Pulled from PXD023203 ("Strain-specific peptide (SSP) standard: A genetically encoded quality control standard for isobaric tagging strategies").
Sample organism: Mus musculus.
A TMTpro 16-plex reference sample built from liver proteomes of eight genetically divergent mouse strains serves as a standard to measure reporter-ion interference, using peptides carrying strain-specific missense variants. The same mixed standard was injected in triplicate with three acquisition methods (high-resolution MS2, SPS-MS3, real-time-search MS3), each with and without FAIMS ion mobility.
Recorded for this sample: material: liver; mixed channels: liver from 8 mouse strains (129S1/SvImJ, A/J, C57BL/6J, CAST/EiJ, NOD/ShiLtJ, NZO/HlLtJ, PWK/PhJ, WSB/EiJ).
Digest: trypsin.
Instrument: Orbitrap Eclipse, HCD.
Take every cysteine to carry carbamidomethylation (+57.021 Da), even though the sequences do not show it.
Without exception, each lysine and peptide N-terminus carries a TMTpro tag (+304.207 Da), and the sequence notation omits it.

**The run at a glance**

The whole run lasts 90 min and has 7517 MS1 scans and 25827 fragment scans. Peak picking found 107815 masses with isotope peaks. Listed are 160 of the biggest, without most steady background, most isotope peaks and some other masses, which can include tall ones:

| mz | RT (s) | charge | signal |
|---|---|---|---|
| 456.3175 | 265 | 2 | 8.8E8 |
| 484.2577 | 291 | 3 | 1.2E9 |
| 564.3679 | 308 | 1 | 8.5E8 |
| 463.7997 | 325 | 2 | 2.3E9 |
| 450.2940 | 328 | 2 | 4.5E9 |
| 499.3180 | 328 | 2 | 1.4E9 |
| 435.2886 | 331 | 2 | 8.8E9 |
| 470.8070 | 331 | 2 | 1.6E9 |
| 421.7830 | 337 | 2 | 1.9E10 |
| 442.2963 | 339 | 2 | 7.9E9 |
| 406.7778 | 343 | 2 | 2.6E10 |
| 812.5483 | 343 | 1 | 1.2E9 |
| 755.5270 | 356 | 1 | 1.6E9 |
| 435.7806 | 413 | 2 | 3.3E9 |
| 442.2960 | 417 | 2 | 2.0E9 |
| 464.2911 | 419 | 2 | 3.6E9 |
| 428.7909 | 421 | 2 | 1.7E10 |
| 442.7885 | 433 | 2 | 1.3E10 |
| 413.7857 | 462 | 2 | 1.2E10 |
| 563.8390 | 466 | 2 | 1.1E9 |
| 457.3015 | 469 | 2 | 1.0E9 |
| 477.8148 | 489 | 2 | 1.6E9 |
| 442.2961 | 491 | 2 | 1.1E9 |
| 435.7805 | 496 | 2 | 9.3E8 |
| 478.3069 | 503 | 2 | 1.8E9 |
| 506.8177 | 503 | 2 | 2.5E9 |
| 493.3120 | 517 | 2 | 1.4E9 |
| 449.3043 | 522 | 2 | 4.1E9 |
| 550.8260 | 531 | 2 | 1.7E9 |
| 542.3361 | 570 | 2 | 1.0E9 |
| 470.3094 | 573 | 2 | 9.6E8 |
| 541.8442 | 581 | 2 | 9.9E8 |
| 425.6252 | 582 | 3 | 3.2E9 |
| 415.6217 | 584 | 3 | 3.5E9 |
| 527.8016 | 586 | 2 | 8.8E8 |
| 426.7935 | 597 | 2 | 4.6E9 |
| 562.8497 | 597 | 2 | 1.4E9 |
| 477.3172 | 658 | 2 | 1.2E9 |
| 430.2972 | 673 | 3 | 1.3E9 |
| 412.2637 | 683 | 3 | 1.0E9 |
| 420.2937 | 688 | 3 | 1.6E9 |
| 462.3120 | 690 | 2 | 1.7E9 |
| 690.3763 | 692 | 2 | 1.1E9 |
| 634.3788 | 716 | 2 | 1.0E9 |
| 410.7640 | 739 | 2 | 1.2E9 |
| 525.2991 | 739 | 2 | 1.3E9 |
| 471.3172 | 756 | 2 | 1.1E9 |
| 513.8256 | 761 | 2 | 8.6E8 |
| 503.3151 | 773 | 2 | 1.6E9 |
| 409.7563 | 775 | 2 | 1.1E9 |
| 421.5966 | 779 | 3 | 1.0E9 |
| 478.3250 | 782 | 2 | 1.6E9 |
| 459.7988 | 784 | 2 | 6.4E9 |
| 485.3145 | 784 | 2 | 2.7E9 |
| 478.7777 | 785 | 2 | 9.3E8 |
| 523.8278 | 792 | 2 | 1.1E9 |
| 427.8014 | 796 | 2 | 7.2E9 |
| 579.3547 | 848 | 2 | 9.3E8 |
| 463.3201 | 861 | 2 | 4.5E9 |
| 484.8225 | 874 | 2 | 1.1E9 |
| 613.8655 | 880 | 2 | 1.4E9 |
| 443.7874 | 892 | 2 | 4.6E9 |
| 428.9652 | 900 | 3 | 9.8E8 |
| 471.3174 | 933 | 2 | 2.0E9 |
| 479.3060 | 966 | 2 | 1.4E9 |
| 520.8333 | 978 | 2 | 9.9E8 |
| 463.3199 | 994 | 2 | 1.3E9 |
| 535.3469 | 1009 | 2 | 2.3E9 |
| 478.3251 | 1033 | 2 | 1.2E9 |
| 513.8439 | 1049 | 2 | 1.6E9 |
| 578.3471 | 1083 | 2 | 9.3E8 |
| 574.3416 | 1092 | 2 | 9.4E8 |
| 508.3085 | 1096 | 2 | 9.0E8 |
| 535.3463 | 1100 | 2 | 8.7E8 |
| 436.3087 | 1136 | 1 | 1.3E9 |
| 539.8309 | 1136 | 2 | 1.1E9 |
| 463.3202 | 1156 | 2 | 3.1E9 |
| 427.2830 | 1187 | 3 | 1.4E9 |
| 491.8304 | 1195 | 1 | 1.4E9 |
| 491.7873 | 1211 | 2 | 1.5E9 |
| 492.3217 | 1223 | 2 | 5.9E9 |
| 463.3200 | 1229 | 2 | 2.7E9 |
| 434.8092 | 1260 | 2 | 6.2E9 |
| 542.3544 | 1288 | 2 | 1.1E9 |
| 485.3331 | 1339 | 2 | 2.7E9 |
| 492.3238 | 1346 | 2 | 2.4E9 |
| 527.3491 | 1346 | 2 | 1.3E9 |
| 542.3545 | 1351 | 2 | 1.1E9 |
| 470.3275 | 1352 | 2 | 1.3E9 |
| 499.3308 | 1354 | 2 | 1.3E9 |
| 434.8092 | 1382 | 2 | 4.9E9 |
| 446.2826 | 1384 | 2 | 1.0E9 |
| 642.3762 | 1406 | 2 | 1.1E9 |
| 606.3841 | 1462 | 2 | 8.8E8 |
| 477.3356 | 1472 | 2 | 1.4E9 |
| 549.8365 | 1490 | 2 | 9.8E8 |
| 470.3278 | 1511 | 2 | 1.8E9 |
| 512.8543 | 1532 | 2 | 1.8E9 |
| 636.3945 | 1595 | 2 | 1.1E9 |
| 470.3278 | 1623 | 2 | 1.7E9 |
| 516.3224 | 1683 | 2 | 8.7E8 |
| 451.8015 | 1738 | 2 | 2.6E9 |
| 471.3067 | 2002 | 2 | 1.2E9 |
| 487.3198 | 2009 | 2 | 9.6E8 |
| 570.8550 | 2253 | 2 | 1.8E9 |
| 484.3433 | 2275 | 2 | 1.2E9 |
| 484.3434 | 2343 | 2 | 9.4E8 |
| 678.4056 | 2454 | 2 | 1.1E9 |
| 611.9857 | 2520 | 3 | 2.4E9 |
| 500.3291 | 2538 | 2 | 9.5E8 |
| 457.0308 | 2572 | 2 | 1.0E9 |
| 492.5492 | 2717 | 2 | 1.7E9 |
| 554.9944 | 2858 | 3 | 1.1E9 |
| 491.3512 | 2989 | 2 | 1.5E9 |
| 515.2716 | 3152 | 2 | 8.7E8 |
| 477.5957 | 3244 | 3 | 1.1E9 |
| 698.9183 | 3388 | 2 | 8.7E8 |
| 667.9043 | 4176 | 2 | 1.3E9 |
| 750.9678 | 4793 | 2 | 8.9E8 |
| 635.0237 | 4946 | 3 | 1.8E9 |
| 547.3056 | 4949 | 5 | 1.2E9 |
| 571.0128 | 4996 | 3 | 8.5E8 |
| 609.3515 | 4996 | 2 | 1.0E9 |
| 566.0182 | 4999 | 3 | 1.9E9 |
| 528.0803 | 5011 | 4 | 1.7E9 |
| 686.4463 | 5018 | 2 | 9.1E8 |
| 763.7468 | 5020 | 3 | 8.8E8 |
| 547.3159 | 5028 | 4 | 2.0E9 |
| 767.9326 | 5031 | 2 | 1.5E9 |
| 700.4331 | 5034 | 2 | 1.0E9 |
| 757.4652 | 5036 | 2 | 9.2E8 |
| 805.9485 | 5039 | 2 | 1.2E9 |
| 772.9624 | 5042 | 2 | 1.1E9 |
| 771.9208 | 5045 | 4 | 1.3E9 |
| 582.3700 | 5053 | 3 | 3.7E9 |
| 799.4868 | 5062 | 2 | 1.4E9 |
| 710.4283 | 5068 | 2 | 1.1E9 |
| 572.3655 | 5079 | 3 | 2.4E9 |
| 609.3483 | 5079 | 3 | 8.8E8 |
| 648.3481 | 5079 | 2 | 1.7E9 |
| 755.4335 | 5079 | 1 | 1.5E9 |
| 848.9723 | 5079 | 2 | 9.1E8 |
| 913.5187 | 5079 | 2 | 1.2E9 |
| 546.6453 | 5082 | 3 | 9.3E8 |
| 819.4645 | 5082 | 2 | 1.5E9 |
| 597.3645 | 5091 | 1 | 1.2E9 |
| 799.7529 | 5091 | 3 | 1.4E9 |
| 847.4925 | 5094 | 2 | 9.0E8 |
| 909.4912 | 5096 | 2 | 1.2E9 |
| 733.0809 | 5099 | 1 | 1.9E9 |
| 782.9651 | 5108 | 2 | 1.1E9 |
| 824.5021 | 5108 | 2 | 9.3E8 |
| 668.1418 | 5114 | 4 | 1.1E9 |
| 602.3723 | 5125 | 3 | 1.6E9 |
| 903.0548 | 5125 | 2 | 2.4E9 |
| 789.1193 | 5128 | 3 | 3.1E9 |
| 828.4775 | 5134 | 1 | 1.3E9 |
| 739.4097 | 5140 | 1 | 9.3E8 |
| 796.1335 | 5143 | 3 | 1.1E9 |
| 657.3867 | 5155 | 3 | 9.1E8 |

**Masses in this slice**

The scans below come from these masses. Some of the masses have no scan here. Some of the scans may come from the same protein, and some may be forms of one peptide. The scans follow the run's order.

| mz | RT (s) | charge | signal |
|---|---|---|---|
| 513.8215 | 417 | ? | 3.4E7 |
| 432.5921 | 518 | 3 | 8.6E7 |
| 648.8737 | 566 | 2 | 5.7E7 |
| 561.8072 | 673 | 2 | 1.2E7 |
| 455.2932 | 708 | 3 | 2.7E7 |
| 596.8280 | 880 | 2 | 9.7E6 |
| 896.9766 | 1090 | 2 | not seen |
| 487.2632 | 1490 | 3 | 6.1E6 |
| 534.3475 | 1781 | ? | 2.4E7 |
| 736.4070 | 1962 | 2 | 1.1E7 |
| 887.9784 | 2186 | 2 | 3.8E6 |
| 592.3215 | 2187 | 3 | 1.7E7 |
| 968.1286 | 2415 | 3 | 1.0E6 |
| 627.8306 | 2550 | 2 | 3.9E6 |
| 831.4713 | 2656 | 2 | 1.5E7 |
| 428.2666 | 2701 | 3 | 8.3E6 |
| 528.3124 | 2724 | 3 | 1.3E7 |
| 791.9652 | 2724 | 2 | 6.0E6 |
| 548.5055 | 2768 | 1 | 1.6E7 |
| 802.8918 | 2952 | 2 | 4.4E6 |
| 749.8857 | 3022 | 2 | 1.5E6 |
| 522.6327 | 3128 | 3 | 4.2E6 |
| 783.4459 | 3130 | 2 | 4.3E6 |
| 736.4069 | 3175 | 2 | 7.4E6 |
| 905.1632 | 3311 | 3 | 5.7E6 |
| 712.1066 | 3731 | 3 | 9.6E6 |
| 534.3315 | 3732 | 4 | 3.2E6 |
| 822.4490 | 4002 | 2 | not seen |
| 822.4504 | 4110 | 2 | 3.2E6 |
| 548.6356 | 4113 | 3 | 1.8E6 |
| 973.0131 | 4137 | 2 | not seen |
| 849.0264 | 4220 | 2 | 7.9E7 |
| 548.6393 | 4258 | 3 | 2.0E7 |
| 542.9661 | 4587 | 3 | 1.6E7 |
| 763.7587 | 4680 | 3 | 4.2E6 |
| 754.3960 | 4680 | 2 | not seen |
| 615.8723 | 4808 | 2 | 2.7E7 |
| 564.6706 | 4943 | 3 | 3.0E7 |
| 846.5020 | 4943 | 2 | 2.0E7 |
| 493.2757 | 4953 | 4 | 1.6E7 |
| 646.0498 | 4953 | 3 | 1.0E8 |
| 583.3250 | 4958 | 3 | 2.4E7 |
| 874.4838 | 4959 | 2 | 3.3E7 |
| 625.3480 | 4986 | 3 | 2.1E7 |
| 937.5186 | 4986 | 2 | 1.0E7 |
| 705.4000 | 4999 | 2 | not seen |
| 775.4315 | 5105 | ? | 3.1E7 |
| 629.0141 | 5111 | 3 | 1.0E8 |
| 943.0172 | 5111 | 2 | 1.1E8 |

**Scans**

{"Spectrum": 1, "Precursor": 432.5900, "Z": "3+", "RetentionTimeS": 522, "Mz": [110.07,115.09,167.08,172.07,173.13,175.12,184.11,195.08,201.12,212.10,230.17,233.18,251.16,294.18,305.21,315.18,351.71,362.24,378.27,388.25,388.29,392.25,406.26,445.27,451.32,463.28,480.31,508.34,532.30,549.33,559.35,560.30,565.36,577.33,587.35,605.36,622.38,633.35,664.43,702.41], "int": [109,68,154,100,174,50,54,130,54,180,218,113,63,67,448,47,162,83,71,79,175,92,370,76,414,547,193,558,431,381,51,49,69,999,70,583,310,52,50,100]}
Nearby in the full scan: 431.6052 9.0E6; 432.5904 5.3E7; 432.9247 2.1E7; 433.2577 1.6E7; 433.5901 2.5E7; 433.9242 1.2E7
Best candidate: TGNPNGK
ID confidence: 0.99
Source protein: Carboxylesterase 3A (Ces3a, Q63880) (or a close relative)
Fragment matches:
y1: 451.32
y2: 508.34
y3: 622.38
b1: 406.26
b2: 463.28
b3: 577.33
y3-NH3: 605.36
y4-NH3: 702.41
y4-NH3 2+: 351.71
b2-H2O: 445.27
b3-NH3: 560.30
a1: 378.27
a3: 549.33
int(GN): 172.07
int(NP-CO): 184.11
int(NP): 212.10
tag ion: 305.21

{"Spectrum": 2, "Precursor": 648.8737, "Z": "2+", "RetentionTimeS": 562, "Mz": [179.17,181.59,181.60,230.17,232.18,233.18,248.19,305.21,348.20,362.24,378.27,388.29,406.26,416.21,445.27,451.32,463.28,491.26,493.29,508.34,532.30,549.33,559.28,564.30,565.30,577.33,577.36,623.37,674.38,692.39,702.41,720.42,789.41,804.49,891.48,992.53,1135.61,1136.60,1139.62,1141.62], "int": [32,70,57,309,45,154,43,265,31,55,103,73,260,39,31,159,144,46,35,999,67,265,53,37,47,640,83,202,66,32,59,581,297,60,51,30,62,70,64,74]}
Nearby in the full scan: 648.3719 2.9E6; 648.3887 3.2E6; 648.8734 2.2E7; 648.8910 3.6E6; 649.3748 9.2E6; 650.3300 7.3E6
Relative to scan 1, the neutral mass is about 0.98 Da heavier. The peaks in common include that scan's b1, b2, b3, y1 and y2. Shifted by that mass: that scan's y3 to 623.37.
Best candidate: TGNPN[+0.9840]GK
ID confidence: 0.99
Source protein: Carboxylesterase 3A (Ces3a, Q63880) (or a close relative)
Fragment matches:
y1: 451.32
y2: 508.34
y3: 623.37
y4: 720.42
y6: 891.48
b1: 406.26
b2: 463.28
b3: 577.33
b4: 674.38
b5: 789.41
y4-H2O: 702.41
b2-H2O: 445.27
a1: 378.27
a3: 549.33
tag ion: 305.21

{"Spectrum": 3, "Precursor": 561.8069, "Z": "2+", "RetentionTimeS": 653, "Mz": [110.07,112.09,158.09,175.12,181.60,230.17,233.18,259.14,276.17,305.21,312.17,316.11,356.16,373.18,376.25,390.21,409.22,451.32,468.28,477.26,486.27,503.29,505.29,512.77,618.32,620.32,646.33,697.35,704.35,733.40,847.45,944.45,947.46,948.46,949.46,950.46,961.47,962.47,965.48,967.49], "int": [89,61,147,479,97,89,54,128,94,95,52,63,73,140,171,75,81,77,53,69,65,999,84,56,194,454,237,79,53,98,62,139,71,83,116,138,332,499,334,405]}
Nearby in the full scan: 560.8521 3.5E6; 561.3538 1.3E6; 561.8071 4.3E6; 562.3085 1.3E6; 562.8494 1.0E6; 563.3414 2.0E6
Best candidate: AEDLNTR
ID confidence: 0.99
Source protein: Transmembrane emp24 domain-containing protein 7 (Tmed7, D3YZZ5)
Fragment matches:
y1: 175.12
y2: 276.17
y3: 390.21
y4: 503.29
y5: 618.32
b1: 376.25
b2: 505.29
b3: 620.32
b4: 733.40
b5: 847.45
y1-NH3: 158.09
y2-NH3: 259.14
y3-NH3: 373.18
y4-NH3: 486.27
immonium R-NH3: 112.09
tag ion: 305.21

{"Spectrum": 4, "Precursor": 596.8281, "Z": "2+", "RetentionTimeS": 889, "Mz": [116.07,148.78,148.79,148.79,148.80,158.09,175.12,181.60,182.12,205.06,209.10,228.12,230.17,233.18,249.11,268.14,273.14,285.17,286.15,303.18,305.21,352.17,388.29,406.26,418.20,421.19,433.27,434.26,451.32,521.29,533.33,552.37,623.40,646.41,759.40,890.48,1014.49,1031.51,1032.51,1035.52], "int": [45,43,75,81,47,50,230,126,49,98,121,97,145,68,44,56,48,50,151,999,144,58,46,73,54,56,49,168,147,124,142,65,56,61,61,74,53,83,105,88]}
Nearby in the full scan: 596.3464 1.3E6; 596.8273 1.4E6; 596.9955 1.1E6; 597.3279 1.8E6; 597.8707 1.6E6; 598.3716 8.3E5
Best candidate: EVIEDQR
ID confidence: 0.98
Source protein: UDP-glucuronosyltransferase 3A1 (Ugt3a1, Q3UP75)
Fragment matches:
y1: 175.12
y2: 303.18
y3: 418.20
y6: 759.40
b1: 434.26
b2: 533.33
b3: 646.41
b5: 890.48
y1-NH3: 158.09
y2-H2O: 285.17
y2-NH3: 286.15
a1: 406.26
tag ion: 305.21

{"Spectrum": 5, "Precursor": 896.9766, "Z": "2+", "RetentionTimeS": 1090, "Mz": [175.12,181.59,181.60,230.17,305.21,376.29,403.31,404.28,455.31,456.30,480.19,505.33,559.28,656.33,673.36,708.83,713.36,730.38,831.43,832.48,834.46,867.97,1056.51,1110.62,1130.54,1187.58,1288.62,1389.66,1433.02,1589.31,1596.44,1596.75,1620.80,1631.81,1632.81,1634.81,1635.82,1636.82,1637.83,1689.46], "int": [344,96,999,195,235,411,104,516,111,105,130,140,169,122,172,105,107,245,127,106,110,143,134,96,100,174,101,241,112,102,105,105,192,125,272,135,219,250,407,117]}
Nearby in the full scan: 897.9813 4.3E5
Best candidate: VTTGGNQTGPNSSIR
ID confidence: 0.99
Source protein: Mitochondrial antiviral-signaling protein (Mavs, Q8VCF0)
Fragment matches:
y1: 175.12
y6: 673.36
y7: 730.38
y8: 831.43
y11: 1130.54
y12: 1187.58
y13: 1288.62
y14: 1389.66
b1: 404.28
b2: 505.33
b6: 834.46
y5-NH3: 559.28
y6-NH3: 656.33
y7-NH3: 713.36
y10-NH3: 1056.51
a1: 376.29
tag ion: 305.21

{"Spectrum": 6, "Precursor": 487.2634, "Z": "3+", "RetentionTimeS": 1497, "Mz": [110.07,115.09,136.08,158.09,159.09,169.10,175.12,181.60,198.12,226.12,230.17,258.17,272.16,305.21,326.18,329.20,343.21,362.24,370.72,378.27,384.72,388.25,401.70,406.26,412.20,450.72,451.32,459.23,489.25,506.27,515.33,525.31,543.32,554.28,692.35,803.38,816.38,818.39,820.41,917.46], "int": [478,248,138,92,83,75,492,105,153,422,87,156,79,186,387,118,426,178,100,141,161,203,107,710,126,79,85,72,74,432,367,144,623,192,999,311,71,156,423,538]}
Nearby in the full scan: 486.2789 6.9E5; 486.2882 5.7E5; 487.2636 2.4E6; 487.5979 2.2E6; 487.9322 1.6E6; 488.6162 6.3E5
Best candidate: THPQWYPAR
ID confidence: 0.99
Source protein: Very-long-chain enoyl-CoA reductase (Tecr, Q9CY27)
Fragment matches:
y1: 175.12
y3: 343.21
y4: 506.27
y5: 692.35
y6: 820.41
y7: 917.46
y7 2+: 459.23
b1: 406.26
b2: 543.32
b2 2+: 272.16
b4 2+: 384.72
y1-NH3: 158.09
y3-NH3: 326.18
y4-NH3: 489.25
y6-NH3: 803.38
y7-NH3 2+: 450.72
b2-H2O: 525.31
a1: 378.27
a2: 515.33
int(PA): 169.10
int(PQ-CO): 198.12
int(PQ): 226.12
int(PQW): 412.20
immonium H: 110.07
immonium Y: 136.08
immonium W: 159.09
tag ion: 305.21

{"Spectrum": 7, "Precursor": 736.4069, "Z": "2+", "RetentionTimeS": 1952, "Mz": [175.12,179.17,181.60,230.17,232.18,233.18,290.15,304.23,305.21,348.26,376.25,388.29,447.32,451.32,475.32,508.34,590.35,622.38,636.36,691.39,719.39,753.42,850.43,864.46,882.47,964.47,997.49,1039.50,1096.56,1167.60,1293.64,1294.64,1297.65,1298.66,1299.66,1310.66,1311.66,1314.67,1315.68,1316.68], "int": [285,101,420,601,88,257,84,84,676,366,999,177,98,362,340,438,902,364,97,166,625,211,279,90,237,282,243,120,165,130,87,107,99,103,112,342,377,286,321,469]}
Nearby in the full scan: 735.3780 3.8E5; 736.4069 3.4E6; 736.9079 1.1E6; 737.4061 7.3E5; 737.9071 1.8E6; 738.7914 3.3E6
Best candidate: AVDEMNGK
ID confidence: 0.99
Source protein: Polyadenylate-binding protein 1 (Pabpc1, P29341)
Fragment matches:
y1: 451.32
y2: 508.34
y3: 622.38
y4: 753.42
y5: 882.47
y6: 997.49
y7: 1096.56
b1: 376.25
b2: 475.32
b3: 590.35
b4: 719.39
b5: 850.43
b6: 964.47
y5-H2O: 864.46
a1: 348.26
a2: 447.32
a4: 691.39
tag ion: 305.21

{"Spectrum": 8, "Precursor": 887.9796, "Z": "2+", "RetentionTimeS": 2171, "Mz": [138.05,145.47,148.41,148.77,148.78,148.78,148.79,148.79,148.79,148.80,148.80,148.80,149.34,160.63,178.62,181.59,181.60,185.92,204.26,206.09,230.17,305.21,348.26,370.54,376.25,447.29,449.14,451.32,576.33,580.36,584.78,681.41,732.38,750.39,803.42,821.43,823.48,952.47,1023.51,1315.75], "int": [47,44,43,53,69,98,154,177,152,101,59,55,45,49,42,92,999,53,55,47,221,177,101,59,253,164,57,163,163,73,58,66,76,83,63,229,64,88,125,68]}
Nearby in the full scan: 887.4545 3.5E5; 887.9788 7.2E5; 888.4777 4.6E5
Best candidate: AAESSAMAATEK
ID confidence: 0.99
Source protein: NADH dehydrogenase [ubiquinone] 1 alpha subcomplex subunit 7 (Ndufa7, Q9Z1P6)
Fragment matches:
y1: 451.32
y2: 580.36
y3: 681.41
y5: 823.48
b1: 376.25
b2: 447.29
b3: 576.33
b5: 750.39
b6: 821.43
b7: 952.47
b8: 1023.51
b5-H2O: 732.38
b6-H2O: 803.42
a1: 348.26
tag ion: 305.21

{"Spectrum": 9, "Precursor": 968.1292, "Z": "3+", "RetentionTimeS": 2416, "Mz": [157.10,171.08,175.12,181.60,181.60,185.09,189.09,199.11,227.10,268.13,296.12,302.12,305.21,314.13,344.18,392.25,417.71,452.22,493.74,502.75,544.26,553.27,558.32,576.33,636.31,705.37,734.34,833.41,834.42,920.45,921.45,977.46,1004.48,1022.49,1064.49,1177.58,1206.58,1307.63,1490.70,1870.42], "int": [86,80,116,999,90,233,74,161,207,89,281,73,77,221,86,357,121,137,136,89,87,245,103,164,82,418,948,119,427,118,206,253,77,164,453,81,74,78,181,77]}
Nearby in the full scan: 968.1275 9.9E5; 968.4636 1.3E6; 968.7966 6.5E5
Best candidate: SPSEESTTTTSPESISGSVPSSGSSGR
ID confidence: 0.99
Source protein: UV excision repair protein RAD23 homolog A (Rad23a, P54726)
Fragment matches:
y1: 175.12
y8: 734.34
y9: 833.41
y10: 920.45
y11: 977.46
y12: 1064.49
y13: 1177.58
y16: 1490.70
b1: 392.25
b3: 576.33
b4: 705.37
b5: 834.42
b6: 921.45
b7: 1022.49
b3-H2O: 558.32
b7-H2O: 1004.48
b9-H2O: 1206.58
b10-H2O: 1307.63
int(PS-CO): 157.10
int(ST-H2O): 171.08
int(PS): 185.09
int(ST): 189.09
int(PE-CO): 199.11
int(PE): 227.10
int(PSE-H2O): 296.12
int(PSE): 314.13
tag ion: 305.21

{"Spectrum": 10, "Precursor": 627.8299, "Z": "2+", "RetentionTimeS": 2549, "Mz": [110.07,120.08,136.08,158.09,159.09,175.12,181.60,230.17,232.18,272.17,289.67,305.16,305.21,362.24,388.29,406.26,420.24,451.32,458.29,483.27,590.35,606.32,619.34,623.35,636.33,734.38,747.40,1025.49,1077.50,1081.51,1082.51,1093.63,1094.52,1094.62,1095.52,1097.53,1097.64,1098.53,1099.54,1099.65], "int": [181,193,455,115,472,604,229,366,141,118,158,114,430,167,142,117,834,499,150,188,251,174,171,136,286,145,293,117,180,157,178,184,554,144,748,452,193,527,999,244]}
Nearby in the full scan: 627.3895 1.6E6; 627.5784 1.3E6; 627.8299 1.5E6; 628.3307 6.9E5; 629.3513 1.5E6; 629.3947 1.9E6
Best candidate: GQEQWFR
ID confidence: 0.99
Source protein: H-2 class I histocompatibility antigen, D-B alpha chain (H2-D1, P01899) (or a close relative)
Fragment matches:
y1: 175.12
y4: 636.33
b1: 362.24
b3: 619.34
b4: 747.40
y1-NH3: 158.09
y2-NH3: 305.16
immonium F: 120.08
immonium W: 159.09
tag ion: 305.21

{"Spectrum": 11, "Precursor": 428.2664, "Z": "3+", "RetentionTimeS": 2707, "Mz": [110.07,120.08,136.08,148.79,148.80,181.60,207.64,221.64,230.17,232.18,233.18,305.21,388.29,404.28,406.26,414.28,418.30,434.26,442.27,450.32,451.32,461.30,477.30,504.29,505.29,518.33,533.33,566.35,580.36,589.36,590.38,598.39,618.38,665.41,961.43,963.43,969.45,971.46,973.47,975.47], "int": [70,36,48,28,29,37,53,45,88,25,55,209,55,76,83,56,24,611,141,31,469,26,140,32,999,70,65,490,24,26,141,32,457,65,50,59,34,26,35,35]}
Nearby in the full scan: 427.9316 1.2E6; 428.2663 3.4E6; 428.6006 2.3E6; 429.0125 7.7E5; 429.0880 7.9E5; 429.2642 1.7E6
Best candidate: no reliable match

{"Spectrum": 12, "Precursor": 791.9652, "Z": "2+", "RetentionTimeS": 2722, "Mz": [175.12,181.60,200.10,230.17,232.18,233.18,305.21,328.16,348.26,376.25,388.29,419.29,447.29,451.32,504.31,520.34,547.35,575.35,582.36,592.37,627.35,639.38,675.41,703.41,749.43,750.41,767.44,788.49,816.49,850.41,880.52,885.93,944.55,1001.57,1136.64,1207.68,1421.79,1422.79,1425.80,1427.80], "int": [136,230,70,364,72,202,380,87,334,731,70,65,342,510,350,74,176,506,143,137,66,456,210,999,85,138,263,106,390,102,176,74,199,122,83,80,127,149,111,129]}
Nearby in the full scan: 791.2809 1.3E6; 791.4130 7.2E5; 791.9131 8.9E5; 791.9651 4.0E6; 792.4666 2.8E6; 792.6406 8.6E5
Best candidate: AAGAQIQGMK
ID confidence: 0.99
Source protein: NAD(P) transhydrogenase, mitochondrial (Nnt, Q61941)
Fragment matches:
y1: 451.32
y2: 582.36
y3: 639.38
y4: 767.44
y5: 880.52
y8: 1136.64
y9: 1207.68
b1: 376.25
b2: 447.29
b3: 504.31
b4: 575.35
b5: 703.41
b6: 816.49
b7: 944.55
b8: 1001.57
y4-H2O: 749.43
y4-NH3: 750.41
a1: 348.26
a2: 419.29
a4: 547.35
a5: 675.41
a6: 788.49
int(AQ): 200.10
int(AGAQ): 328.16
tag ion: 305.21

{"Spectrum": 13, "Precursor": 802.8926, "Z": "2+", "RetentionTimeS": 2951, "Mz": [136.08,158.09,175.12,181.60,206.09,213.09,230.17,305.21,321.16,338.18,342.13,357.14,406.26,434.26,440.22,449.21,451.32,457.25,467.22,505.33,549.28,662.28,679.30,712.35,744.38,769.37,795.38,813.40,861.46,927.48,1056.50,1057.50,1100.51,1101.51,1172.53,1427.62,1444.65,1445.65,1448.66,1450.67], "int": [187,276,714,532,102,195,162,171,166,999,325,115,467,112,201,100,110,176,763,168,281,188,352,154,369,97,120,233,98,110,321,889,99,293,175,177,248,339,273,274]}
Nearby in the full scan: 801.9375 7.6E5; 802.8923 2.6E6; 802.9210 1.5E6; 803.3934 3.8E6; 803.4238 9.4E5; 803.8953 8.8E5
Best candidate: EDYTIPDEYR
ID confidence: 0.99
Source protein: Matrin-3 (Matr3, Q8K310)
Fragment matches:
y1: 175.12
y2: 338.18
y3: 467.22
y5: 679.30
y8: 1056.50
b1: 434.26
b2: 549.28
b3: 712.35
b4: 813.40
y1-NH3: 158.09
y2-NH3: 321.16
y3-H2O: 449.21
y5-NH3: 662.28
b4-H2O: 795.38
a1: 406.26
int(PD): 213.09
int(PDE): 342.13
immonium Y: 136.08
tag ion: 305.21
Probable co-eluting peptide: TVPGSDWTPNAR (2+, m/z 802.92): y4 457.25, b2 505.33, y6 744.38, b6 861.46, y10 1100.51

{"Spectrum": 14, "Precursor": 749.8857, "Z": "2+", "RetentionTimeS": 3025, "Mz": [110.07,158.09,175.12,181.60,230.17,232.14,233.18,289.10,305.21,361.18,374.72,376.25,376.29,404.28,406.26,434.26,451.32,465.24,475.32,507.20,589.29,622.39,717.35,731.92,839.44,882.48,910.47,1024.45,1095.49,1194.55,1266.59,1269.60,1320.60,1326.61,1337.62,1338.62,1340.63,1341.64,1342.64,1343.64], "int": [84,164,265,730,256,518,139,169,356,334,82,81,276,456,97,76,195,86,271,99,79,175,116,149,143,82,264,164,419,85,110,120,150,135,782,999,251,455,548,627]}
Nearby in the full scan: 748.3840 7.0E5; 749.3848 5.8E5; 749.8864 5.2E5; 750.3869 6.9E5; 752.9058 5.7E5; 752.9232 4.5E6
Best candidate: VAFCGAVEEGR
ID confidence: 0.99
Source protein: Aldehyde dehydrogenase family 16 member A1 (Aldh16a1, Q571I9)
Fragment matches:
y1: 175.12
y2: 232.14
y3: 361.18
y5: 589.29
y7: 717.35
y9: 1024.45
y10: 1095.49
b1: 404.28
b2: 475.32
b3: 622.39
b5: 839.44
b6: 910.47
y1-NH3: 158.09
a1: 376.29
a6: 882.48
int(CGA): 289.10
tag ion: 305.21

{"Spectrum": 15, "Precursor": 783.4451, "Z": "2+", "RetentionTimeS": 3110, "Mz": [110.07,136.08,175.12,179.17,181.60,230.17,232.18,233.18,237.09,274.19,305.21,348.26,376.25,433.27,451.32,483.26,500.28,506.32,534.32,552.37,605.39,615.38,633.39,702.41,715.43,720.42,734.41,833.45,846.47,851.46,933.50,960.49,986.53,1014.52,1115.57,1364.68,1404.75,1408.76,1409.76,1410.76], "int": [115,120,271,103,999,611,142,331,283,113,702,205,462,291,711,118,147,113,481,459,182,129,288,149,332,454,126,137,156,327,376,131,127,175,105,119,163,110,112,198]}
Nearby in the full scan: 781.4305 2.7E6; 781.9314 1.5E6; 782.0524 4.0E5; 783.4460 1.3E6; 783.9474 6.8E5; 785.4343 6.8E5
Best candidate: AGTVSMYTK
ID confidence: 0.99
Source protein: NAD(P) transhydrogenase, mitochondrial (Nnt, Q61941)
Fragment matches:
y1: 451.32
y2: 552.37
y3: 715.43
y4: 846.47
y5: 933.50
b1: 376.25
b2: 433.27
b3: 534.32
b4: 633.39
b5: 720.42
b6: 851.46
b7: 1014.52
b8: 1115.57
b4-H2O: 615.38
b5-H2O: 702.41
b6-H2O: 833.45
a1: 348.26
a3: 506.32
a4: 605.39
a7: 986.53
immonium Y: 136.08
tag ion: 305.21

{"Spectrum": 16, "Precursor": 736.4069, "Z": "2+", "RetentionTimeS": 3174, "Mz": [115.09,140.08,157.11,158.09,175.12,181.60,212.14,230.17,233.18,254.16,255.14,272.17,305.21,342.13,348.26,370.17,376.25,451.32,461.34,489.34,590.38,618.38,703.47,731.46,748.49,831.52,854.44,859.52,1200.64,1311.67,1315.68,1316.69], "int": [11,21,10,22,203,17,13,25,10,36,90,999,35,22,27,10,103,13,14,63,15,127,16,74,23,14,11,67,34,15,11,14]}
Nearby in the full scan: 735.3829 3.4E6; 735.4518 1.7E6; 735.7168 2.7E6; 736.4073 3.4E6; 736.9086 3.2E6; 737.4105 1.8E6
Best candidate: AIELQPEDPR
ID confidence: 0.99
Source protein: Regulator of microtubule dynamics protein 3 (Rmdn3, Q3UJU9)
Fragment matches:
y1: 175.12
y2: 272.17
y7: 854.44
b1: 376.25
b2: 489.34
b3: 618.38
b4: 731.46
b5: 859.52
b8: 1200.64
y1-H2O: 157.11
y1-NH3: 158.09
y2-H2O: 254.16
y2-NH3: 255.14
y3-NH3: 370.17
a1: 348.26
a2: 461.34
a3: 590.38
a4: 703.47
a5: 831.52
int(PED): 342.13
tag ion: 305.21

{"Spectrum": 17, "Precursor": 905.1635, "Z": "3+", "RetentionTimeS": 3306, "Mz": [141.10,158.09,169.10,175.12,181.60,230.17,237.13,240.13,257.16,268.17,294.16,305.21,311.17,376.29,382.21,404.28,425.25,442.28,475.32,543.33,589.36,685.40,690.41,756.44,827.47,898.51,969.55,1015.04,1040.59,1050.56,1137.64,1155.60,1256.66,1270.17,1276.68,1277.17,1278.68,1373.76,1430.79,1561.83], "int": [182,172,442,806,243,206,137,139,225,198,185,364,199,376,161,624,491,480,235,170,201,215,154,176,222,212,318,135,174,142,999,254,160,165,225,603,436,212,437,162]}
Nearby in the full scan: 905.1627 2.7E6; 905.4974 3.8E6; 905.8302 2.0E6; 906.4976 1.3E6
Best candidate: unassigned

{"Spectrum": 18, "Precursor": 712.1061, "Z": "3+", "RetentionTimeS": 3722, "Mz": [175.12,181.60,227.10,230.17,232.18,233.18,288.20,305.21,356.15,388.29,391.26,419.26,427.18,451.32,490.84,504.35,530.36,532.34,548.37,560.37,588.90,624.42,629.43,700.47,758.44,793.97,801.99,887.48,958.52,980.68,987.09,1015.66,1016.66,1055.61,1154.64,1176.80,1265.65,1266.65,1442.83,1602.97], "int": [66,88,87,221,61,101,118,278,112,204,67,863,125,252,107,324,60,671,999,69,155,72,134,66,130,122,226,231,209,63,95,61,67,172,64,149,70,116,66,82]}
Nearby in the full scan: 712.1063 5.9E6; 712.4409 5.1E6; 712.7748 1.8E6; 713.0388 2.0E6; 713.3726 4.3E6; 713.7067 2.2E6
Best candidate: NIPEEAPVKPK
ID confidence: 0.99
Source protein: NAD(P) transhydrogenase, mitochondrial (Nnt, Q61941)
Fragment matches:
y1: 451.32
y2: 548.37
y3: 980.68
y3 2+: 490.84
y5: 1176.80
y5 2+: 588.90
y6 2+: 624.42
y9: 1602.97
y9 2+: 801.99
b1: 419.26
b2: 532.34
b4: 758.44
b5: 887.48
b6: 958.52
b8: 1154.64
b9 2+: 793.97
y2-H2O: 530.36
a1: 391.26
a2: 504.35
int(PE): 227.10
int(PEE): 356.15
int(PEEA): 427.18
int(PVK): 629.43
int(APVK): 700.47
tag ion: 305.21

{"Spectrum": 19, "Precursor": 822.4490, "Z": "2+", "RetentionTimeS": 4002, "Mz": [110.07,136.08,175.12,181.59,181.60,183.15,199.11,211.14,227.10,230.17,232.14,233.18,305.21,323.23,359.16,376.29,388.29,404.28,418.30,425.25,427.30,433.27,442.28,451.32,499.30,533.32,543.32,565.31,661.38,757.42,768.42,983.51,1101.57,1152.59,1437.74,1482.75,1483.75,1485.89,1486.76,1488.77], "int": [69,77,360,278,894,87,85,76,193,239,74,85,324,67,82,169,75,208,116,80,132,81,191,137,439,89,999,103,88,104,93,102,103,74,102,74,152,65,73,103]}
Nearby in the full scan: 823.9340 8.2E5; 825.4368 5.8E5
Best candidate: VT[+27.9949]QPEVDTPLGR
ID confidence: 0.90
Source protein: Carboxylesterase 3A (Ces3a, Q63880)
Fragment matches:
y1: 175.12
y2: 232.14
y4: 442.28
y5: 543.32
y7: 757.42
y9: 983.51
b1: 404.28
b2: 533.32
b3: 661.38
b7: 1101.57
y4-NH3: 425.25
a1: 376.29
tag ion: 305.21

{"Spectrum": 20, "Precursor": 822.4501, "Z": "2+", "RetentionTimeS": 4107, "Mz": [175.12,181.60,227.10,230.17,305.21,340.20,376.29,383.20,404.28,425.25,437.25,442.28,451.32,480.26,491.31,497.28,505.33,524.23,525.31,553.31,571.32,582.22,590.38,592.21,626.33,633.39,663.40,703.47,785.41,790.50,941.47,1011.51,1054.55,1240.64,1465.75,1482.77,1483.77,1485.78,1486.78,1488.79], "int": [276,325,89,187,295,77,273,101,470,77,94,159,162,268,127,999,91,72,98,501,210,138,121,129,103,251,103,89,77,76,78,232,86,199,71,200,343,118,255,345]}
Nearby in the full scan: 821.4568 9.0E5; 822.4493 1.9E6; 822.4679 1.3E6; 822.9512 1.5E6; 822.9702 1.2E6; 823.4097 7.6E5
Same precursor as scan 19, but 2 min later. A modification may sit on another residue here, which would move the fragments between the two sites. Recurring here: scan 19's b1, y1 and y4.
Best candidate: VTQPEVDT[+27.9949]PLGR
ID confidence: 0.90
Source protein: Carboxylesterase 3A (Ces3a, Q63880)
Fragment matches:
y1: 175.12
y4: 442.28
y5: 571.32
y7: 785.41
y9: 1011.51
b1: 404.28
b2: 505.33
b3: 633.39
y4-NH3: 425.25
y5-H2O: 553.31
a1: 376.29
tag ion: 305.21

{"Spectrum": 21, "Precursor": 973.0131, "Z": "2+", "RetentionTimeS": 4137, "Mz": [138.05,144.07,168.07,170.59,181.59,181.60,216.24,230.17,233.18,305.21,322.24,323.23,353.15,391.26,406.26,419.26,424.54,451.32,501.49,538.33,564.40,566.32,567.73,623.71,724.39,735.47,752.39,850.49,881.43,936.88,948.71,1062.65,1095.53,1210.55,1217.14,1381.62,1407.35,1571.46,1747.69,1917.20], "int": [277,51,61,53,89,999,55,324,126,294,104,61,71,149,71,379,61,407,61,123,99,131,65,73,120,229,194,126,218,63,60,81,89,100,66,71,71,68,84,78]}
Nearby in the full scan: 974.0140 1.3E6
Best candidate: NFGEEVDDGNLK
ID confidence: 0.99
Source protein: a variant or close relative of Polyadenylate-binding protein 1 (Pabpc1, P29341)
Fragment matches:
y1: 451.32
y2: 564.40
y4: 735.47
y5: 850.49
b1: 419.26
b2: 566.32
b4: 752.39
b5: 881.43
b7: 1095.53
b8: 1210.55
b10: 1381.62
a1: 391.26
a2: 538.33
a4: 724.39
tag ion: 305.21

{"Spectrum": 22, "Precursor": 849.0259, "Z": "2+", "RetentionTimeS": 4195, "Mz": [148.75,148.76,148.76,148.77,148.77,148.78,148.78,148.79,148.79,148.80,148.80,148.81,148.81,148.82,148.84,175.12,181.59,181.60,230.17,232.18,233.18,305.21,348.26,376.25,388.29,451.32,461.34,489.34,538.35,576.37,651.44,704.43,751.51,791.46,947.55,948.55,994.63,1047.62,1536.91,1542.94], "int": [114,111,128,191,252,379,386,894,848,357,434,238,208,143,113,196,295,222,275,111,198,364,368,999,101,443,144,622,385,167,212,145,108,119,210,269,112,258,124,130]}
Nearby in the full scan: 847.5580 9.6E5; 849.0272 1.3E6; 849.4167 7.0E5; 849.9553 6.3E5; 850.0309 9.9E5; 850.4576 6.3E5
Best candidate: AISQSGVVISK
ID confidence: 0.99
Source protein: Carboxylesterase 3A (Ces3a, Q63880)
Fragment matches:
y1: 451.32
y2: 538.35
y3: 651.44
b1: 376.25
b2: 489.34
b3: 576.37
b4: 704.43
b5: 791.46
b7: 947.55
a1: 348.26
a2: 461.34
tag ion: 305.21

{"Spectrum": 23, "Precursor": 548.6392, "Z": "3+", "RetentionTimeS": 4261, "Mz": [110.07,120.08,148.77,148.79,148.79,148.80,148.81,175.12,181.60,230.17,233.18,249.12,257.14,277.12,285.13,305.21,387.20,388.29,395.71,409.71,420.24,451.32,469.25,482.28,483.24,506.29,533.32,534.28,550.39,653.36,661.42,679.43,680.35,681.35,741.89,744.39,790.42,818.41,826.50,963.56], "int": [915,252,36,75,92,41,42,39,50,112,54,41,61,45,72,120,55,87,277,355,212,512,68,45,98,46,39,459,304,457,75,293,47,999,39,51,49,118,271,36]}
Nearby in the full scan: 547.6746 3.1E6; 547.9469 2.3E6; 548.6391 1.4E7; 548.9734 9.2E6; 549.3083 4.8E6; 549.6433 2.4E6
Best candidate: DNFHFEVK
ID confidence: 0.99
Source protein: NAD(P) transhydrogenase, mitochondrial (Nnt, Q61941)
Fragment matches:
y1: 451.32
y2: 550.39
y3: 679.43
y4: 826.50
y5: 963.56
y5 2+: 482.28
b1: 420.24
b2: 534.28
b3: 681.35
b4: 818.41
b4 2+: 409.71
b5 2+: 483.24
y3-H2O: 661.42
a2: 506.29
a3: 653.36
a4: 790.42
int(FE-CO): 249.12
int(FH-CO): 257.14
int(FE): 277.12
int(FH): 285.13
immonium H: 110.07
immonium F: 120.08
tag ion: 305.21

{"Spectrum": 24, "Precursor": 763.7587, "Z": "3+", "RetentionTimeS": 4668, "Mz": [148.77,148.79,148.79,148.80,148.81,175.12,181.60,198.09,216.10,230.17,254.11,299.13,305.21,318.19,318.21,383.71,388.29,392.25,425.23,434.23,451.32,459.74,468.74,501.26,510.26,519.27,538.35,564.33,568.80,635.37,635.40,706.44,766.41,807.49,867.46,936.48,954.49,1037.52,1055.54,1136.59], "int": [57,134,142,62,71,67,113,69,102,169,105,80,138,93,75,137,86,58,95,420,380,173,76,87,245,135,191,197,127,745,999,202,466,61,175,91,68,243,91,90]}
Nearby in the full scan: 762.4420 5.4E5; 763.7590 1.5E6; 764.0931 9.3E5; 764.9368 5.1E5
Best candidate: STAAMTSTVLTNTAPSK
ID confidence: 0.99
Source protein: Mitochondrial antiviral-signaling protein (Mavs, Q8VCF0)
Fragment matches:
y1: 451.32
y2: 538.35
y3: 635.40
y3 2+: 318.21
y4: 706.44
y5: 807.49
b1: 392.25
b3: 564.33
b4: 635.37
b5: 766.41
b6: 867.46
b7: 954.49
b8: 1055.54
b7-H2O: 936.48
b8-H2O: 1037.52
b9-H2O: 1136.59
int(TN-H2O): 198.09
int(TN): 216.10
tag ion: 305.21

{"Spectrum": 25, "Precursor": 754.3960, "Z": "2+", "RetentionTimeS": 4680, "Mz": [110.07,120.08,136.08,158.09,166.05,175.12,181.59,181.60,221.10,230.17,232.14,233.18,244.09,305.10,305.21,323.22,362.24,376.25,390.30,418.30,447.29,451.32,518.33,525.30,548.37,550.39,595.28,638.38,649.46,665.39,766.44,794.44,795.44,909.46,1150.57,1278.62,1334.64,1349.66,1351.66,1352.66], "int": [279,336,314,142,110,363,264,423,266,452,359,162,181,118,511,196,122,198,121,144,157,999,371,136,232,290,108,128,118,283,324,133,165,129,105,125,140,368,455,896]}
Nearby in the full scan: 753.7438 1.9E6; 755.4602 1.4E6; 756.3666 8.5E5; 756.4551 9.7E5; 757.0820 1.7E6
Best candidate: GYLQFAYEGR
ID confidence: 0.99
Source protein: H-2 class I histocompatibility antigen, D-B alpha chain (H2-D1, P01899) (or a close relative)
Fragment matches:
y1: 175.12
y2: 232.14
y5: 595.28
b1: 362.24
b2: 525.30
b3: 638.38
b4: 766.44
y1-NH3: 158.09
immonium F: 120.08
immonium Y: 136.08
tag ion: 305.21
Probable co-eluting peptide: AAAFEDQENETVVVK (3+, m/z 753.41): b2 447.29, y1 451.32, b3 518.33, y2 550.39, y3 649.46, b4 665.39, b5 794.44, b6 909.46

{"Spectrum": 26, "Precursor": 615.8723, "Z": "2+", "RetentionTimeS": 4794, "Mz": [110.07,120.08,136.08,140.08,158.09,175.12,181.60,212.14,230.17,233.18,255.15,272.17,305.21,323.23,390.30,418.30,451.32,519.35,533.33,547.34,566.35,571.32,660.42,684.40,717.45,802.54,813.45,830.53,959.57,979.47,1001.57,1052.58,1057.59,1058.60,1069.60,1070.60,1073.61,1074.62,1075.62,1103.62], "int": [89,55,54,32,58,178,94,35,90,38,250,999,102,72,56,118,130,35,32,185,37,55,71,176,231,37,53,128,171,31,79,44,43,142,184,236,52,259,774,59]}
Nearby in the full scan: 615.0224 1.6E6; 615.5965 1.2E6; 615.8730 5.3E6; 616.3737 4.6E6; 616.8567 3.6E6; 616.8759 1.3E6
Best candidate: LEIGLEPR
ID confidence: 0.99
Source protein: Carboxylesterase 3A (Ces3a, Q63880)
Fragment matches:
y1: 175.12
y2: 272.17
y5: 571.32
y6: 684.40
y7: 813.45
b1: 418.30
b2: 547.34
b3: 660.42
b4: 717.45
b5: 830.53
b6: 959.57
y1-NH3: 158.09
y2-NH3: 255.15
a1: 390.30
a2: 519.35
a5: 802.54
tag ion: 305.21

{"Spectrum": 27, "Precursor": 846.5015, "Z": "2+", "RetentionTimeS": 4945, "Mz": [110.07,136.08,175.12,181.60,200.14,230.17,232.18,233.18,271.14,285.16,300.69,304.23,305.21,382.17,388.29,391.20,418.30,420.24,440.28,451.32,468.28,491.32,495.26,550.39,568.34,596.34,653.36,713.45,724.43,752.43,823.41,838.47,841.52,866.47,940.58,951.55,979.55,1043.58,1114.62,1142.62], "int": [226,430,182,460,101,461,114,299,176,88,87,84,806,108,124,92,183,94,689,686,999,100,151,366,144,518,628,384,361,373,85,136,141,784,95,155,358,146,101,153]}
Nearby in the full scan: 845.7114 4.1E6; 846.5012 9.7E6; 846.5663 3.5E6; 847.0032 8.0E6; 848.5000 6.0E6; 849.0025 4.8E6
Best candidate: YQGVNLYVK
ID confidence: 0.99
Source protein: Polyadenylate-binding protein 1 (Pabpc1, P29341) (or a close relative)
Fragment matches:
y1: 451.32
y2: 550.39
y3: 713.45
y5: 940.58
b1: 468.28
b2: 596.34
b3: 653.36
b4: 752.43
b5: 866.47
b6: 979.55
b7: 1142.62
a1: 440.28
a2: 568.34
a4: 724.43
a5: 838.47
a6: 951.55
a7: 1114.62
int(GVN): 271.14
int(QGV): 285.16
int(NLY): 391.20
immonium Y: 136.08
tag ion: 305.21

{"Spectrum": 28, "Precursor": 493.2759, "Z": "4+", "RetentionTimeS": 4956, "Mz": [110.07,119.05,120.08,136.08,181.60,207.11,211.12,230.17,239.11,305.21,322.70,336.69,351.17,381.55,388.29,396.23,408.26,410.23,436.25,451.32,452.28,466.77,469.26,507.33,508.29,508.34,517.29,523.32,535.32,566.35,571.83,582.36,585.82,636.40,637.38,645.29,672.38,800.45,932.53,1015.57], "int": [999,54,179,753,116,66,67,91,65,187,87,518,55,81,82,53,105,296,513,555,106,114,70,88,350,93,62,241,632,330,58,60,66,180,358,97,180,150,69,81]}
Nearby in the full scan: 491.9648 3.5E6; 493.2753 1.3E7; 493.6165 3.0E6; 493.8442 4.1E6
Best candidate: MVHFLTHYADK
ID confidence: 0.99
Source protein: PAT complex subunit CCDC47 (Ccdc47, Q9D024)
Fragment matches:
y1: 451.32
y2: 566.35
y3: 637.38
y4: 800.45
y5 2+: 469.26
b1: 436.25
b2: 535.32
b3: 672.38
b3 2+: 336.69
b4 2+: 410.23
b5: 932.53
b5 2+: 466.77
b6 2+: 517.29
b7 2+: 585.82
b6-H2O: 1015.57
b6-H2O 2+: 508.29
a1: 408.26
a2: 507.33
int(TH-CO): 211.12
int(TH): 239.11
immonium H: 110.07
immonium F: 120.08
immonium Y: 136.08
tag ion: 305.21

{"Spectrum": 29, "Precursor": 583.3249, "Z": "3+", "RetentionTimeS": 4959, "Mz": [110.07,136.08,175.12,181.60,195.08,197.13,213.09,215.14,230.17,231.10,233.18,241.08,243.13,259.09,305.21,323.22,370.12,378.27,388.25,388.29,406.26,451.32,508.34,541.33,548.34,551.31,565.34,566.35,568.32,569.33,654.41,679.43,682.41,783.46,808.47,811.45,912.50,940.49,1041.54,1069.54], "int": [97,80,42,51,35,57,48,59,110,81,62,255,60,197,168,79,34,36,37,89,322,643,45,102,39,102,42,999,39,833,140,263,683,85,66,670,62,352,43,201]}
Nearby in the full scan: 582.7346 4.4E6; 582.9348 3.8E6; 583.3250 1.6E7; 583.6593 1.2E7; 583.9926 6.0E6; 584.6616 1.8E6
Best candidate: TYLEEELDK
ID confidence: 0.99
Source protein: Kynureninase (Kynu, Q9CXF0)
Fragment matches:
y1: 451.32
y2: 566.35
y3: 679.43
y4: 808.47
b1: 406.26
b2: 569.33
b3: 682.41
b4: 811.45
b5: 940.49
b6: 1069.54
y2-H2O: 548.34
b2-H2O: 551.31
a1: 378.27
a2: 541.33
a3: 654.41
a4: 783.46
a5: 912.50
a6: 1041.54
int(LE-CO): 215.14
int(EE-CO): 231.10
int(EE-H2O): 241.08
int(LE): 243.13
int(EE): 259.09
immonium Y: 136.08
tag ion: 305.21

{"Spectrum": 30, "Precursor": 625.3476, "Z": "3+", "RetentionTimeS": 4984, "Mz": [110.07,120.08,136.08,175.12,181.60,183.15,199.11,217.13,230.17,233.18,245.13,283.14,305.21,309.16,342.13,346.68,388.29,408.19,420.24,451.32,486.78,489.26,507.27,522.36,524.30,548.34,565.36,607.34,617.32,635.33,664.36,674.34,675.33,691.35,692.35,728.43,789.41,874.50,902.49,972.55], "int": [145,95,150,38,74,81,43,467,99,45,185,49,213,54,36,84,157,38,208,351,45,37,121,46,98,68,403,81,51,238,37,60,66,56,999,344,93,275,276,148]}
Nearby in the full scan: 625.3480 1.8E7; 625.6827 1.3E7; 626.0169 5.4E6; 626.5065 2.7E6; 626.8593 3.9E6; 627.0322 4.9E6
Best candidate: DSQGPLPFYNK
ID confidence: 0.99
Source protein: Mitochondrial dicarboxylate carrier (Slc25a10, Q9QZD8)
Fragment matches:
y1: 451.32
y2: 565.36
y3: 728.43
y5: 972.55
y5 2+: 486.78
b1: 420.24
b2: 507.27
b3: 635.33
b4: 692.35
b5: 789.41
b6: 902.49
y2-NH3: 548.34
b2-H2O: 489.26
b3-H2O: 617.32
b4-H2O: 674.34
b4-NH3: 675.33
a3: 607.34
a4: 664.36
a6: 874.50
int(PF-CO): 217.13
int(PF): 245.13
int(PFY): 408.19
immonium F: 120.08
immonium Y: 136.08
tag ion: 305.21

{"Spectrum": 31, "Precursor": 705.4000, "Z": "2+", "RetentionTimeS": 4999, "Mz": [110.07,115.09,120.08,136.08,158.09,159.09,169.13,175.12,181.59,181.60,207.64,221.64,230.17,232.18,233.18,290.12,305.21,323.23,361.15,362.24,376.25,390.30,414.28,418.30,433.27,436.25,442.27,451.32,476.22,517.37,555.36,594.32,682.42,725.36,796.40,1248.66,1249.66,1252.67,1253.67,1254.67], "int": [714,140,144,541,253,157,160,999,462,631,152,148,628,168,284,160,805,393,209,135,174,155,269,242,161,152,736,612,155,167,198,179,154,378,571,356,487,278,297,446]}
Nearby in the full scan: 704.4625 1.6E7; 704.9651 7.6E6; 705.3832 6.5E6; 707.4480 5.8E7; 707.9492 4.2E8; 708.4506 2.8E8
Best candidate: MTGMALQVVR
ID confidence: 0.99
Source protein: Mitochondrial dicarboxylate carrier (Slc25a10, Q9QZD8)
Fragment matches:
y1: 175.12
b1: 436.25
b3: 594.32
b4: 725.36
b5: 796.40
y1-NH3: 158.09
tag ion: 305.21

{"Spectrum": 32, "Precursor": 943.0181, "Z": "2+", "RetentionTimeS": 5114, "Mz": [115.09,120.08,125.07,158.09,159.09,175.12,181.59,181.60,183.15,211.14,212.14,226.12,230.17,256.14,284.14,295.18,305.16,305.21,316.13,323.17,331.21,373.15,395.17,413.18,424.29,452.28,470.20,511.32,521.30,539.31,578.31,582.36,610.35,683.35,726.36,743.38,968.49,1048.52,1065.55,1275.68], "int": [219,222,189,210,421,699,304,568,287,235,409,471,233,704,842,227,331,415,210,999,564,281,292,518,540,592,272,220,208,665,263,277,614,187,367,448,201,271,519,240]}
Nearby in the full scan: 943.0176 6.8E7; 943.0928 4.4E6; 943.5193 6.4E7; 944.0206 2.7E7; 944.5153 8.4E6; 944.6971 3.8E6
Best candidate: FSAPLPPQPWEGVR
ID confidence: 0.99
Source protein: Carboxylesterase 3A (Ces3a, Q63880) (or a close relative)
Fragment matches:
y1: 175.12
y3: 331.21
y6: 743.38
y8: 968.49
y9: 1065.55
y11: 1275.68
b1: 452.28
b2: 539.31
b3: 610.35
y1-NH3: 158.09
y6-NH3: 726.36
y9-NH3: 1048.52
b2-H2O: 521.30
a1: 424.29
a2: 511.32
a3: 582.36
int(PL-CO): 183.15
int(PL): 211.14
int(PQ): 226.12
int(PW-CO): 256.14
int(PW): 284.14
int(WE): 316.13
int(PPQ): 323.17
int(WEG): 373.15
int(PWE-H2O): 395.17
int(PWE): 413.18
int(PWEG): 470.20
immonium F: 120.08
immonium W: 159.09
tag ion: 305.21

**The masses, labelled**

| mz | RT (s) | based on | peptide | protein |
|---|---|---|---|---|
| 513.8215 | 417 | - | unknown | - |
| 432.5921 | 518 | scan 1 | TGNPNGK | Ces3a (or a close relative) |
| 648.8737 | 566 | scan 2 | TGNPN[+0.9840]GK | Ces3a (or a close relative) |
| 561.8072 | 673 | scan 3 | AEDLNTR | Tmed7 |
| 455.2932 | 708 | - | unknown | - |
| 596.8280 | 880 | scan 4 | EVIEDQR | Ugt3a1 |
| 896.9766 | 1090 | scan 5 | VTTGGNQTGPNSSIR | Mavs |
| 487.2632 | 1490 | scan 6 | THPQWYPAR | Tecr |
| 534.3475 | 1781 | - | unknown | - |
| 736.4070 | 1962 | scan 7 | AVDEMNGK | Pabpc1 |
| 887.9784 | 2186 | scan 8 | AAESSAMAATEK | Ndufa7 |
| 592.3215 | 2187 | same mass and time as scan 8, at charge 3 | AAESSAMAATEK | Ndufa7 |
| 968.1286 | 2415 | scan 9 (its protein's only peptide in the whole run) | SPSEESTTTTSPESISGSVPSSGSSGR | Rad23a (rests on one peptide) |
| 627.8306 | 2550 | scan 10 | GQEQWFR | H2-D1 (or a close relative) |
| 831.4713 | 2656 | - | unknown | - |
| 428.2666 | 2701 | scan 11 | unknown | - |
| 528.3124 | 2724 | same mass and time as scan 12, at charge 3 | AAGAQIQGMK | Nnt |
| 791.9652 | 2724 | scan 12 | AAGAQIQGMK | Nnt |
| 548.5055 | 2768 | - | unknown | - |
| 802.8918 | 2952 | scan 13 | EDYTIPDEYR | Matr3 |
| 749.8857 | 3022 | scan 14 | VAFCGAVEEGR | Aldh16a1 |
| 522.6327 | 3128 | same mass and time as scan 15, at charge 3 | AGTVSMYTK | Nnt |
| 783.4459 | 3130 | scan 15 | AGTVSMYTK | Nnt |
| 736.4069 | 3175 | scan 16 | AIELQPEDPR | Rmdn3 |
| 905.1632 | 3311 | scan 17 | unknown | - |
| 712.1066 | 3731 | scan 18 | NIPEEAPVKPK | Nnt |
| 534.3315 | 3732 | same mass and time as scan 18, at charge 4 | NIPEEAPVKPK | Nnt |
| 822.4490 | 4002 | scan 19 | VT[+27.9949]QPEVDTPLGR | Ces3a |
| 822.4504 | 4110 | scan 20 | VTQPEVDT[+27.9949]PLGR | Ces3a |
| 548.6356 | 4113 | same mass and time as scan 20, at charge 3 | VTQPEVDT[+27.9949]PLGR | Ces3a |
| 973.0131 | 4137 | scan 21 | NFGEEVDDGNLK | a variant or close relative of Pabpc1 |
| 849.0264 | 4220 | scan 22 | AISQSGVVISK | Ces3a |
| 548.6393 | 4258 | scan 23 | DNFHFEVK | Nnt |
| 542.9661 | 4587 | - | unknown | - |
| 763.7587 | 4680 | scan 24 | STAAMTSTVLTNTAPSK | Mavs |
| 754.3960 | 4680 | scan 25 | GYLQFAYEGR | H2-D1 (or a close relative) |
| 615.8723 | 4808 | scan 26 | LEIGLEPR | Ces3a |
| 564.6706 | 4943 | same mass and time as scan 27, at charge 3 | YQGVNLYVK | Pabpc1 (or a close relative) |
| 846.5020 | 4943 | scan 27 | YQGVNLYVK | Pabpc1 (or a close relative) |
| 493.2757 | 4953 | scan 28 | MVHFLTHYADK | Ccdc47 |
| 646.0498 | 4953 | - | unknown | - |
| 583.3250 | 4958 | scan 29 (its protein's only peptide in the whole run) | TYLEEELDK | Kynu (rests on one peptide) |
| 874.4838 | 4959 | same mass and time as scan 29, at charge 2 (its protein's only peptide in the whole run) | TYLEEELDK | Kynu (rests on one peptide) |
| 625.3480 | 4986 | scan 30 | DSQGPLPFYNK | Slc25a10 |
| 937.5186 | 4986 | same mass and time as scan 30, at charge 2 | DSQGPLPFYNK | Slc25a10 |
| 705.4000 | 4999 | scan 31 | MTGMALQVVR | Slc25a10 |
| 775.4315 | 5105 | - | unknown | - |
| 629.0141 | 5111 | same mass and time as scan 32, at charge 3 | FSAPLPPQPWEGVR | Ces3a (or a close relative) |
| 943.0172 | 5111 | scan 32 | FSAPLPPQPWEGVR | Ces3a (or a close relative) |

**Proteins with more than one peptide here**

- Scans 1, 2, 19, 20, 22, 26 and 32: 5 peptides of Carboxylesterase 3A (Ces3a, Q63880). These scans cover residues 34-45, 78-91, 254-264, 506-512 and 527-534 of its 571 residues. 2 of the peptides could also come from a close relative.
- Scans 5 and 24: 2 peptides of Mitochondrial antiviral-signaling protein (Mavs, Q8VCF0). These scans cover residues 309-325 and 372-386 of its 503 residues.
- Scans 7, 21 and 27: 3 peptides of Polyadenylate-binding protein 1 (Pabpc1, P29341) or of its close relatives.
- Scans 10 and 25: 2 peptides of H-2 class I histocompatibility antigen, D-B alpha chain (H2-D1, P01899). These scans cover residues 93-99 and 136-145 of its 362 residues. Each could also come from a close relative.
- Scans 12, 15, 18 and 23: 4 peptides of NAD(P) transhydrogenase, mitochondrial (Nnt, Q61941). These scans cover residues 108-117, 404-411, 443-453 and 463-471 of its 1086 residues.
- Scans 30 and 31: 2 peptides of Mitochondrial dicarboxylate carrier (Slc25a10, Q9QZD8). These scans cover residues 43-52 and 91-101 of its 287 residues.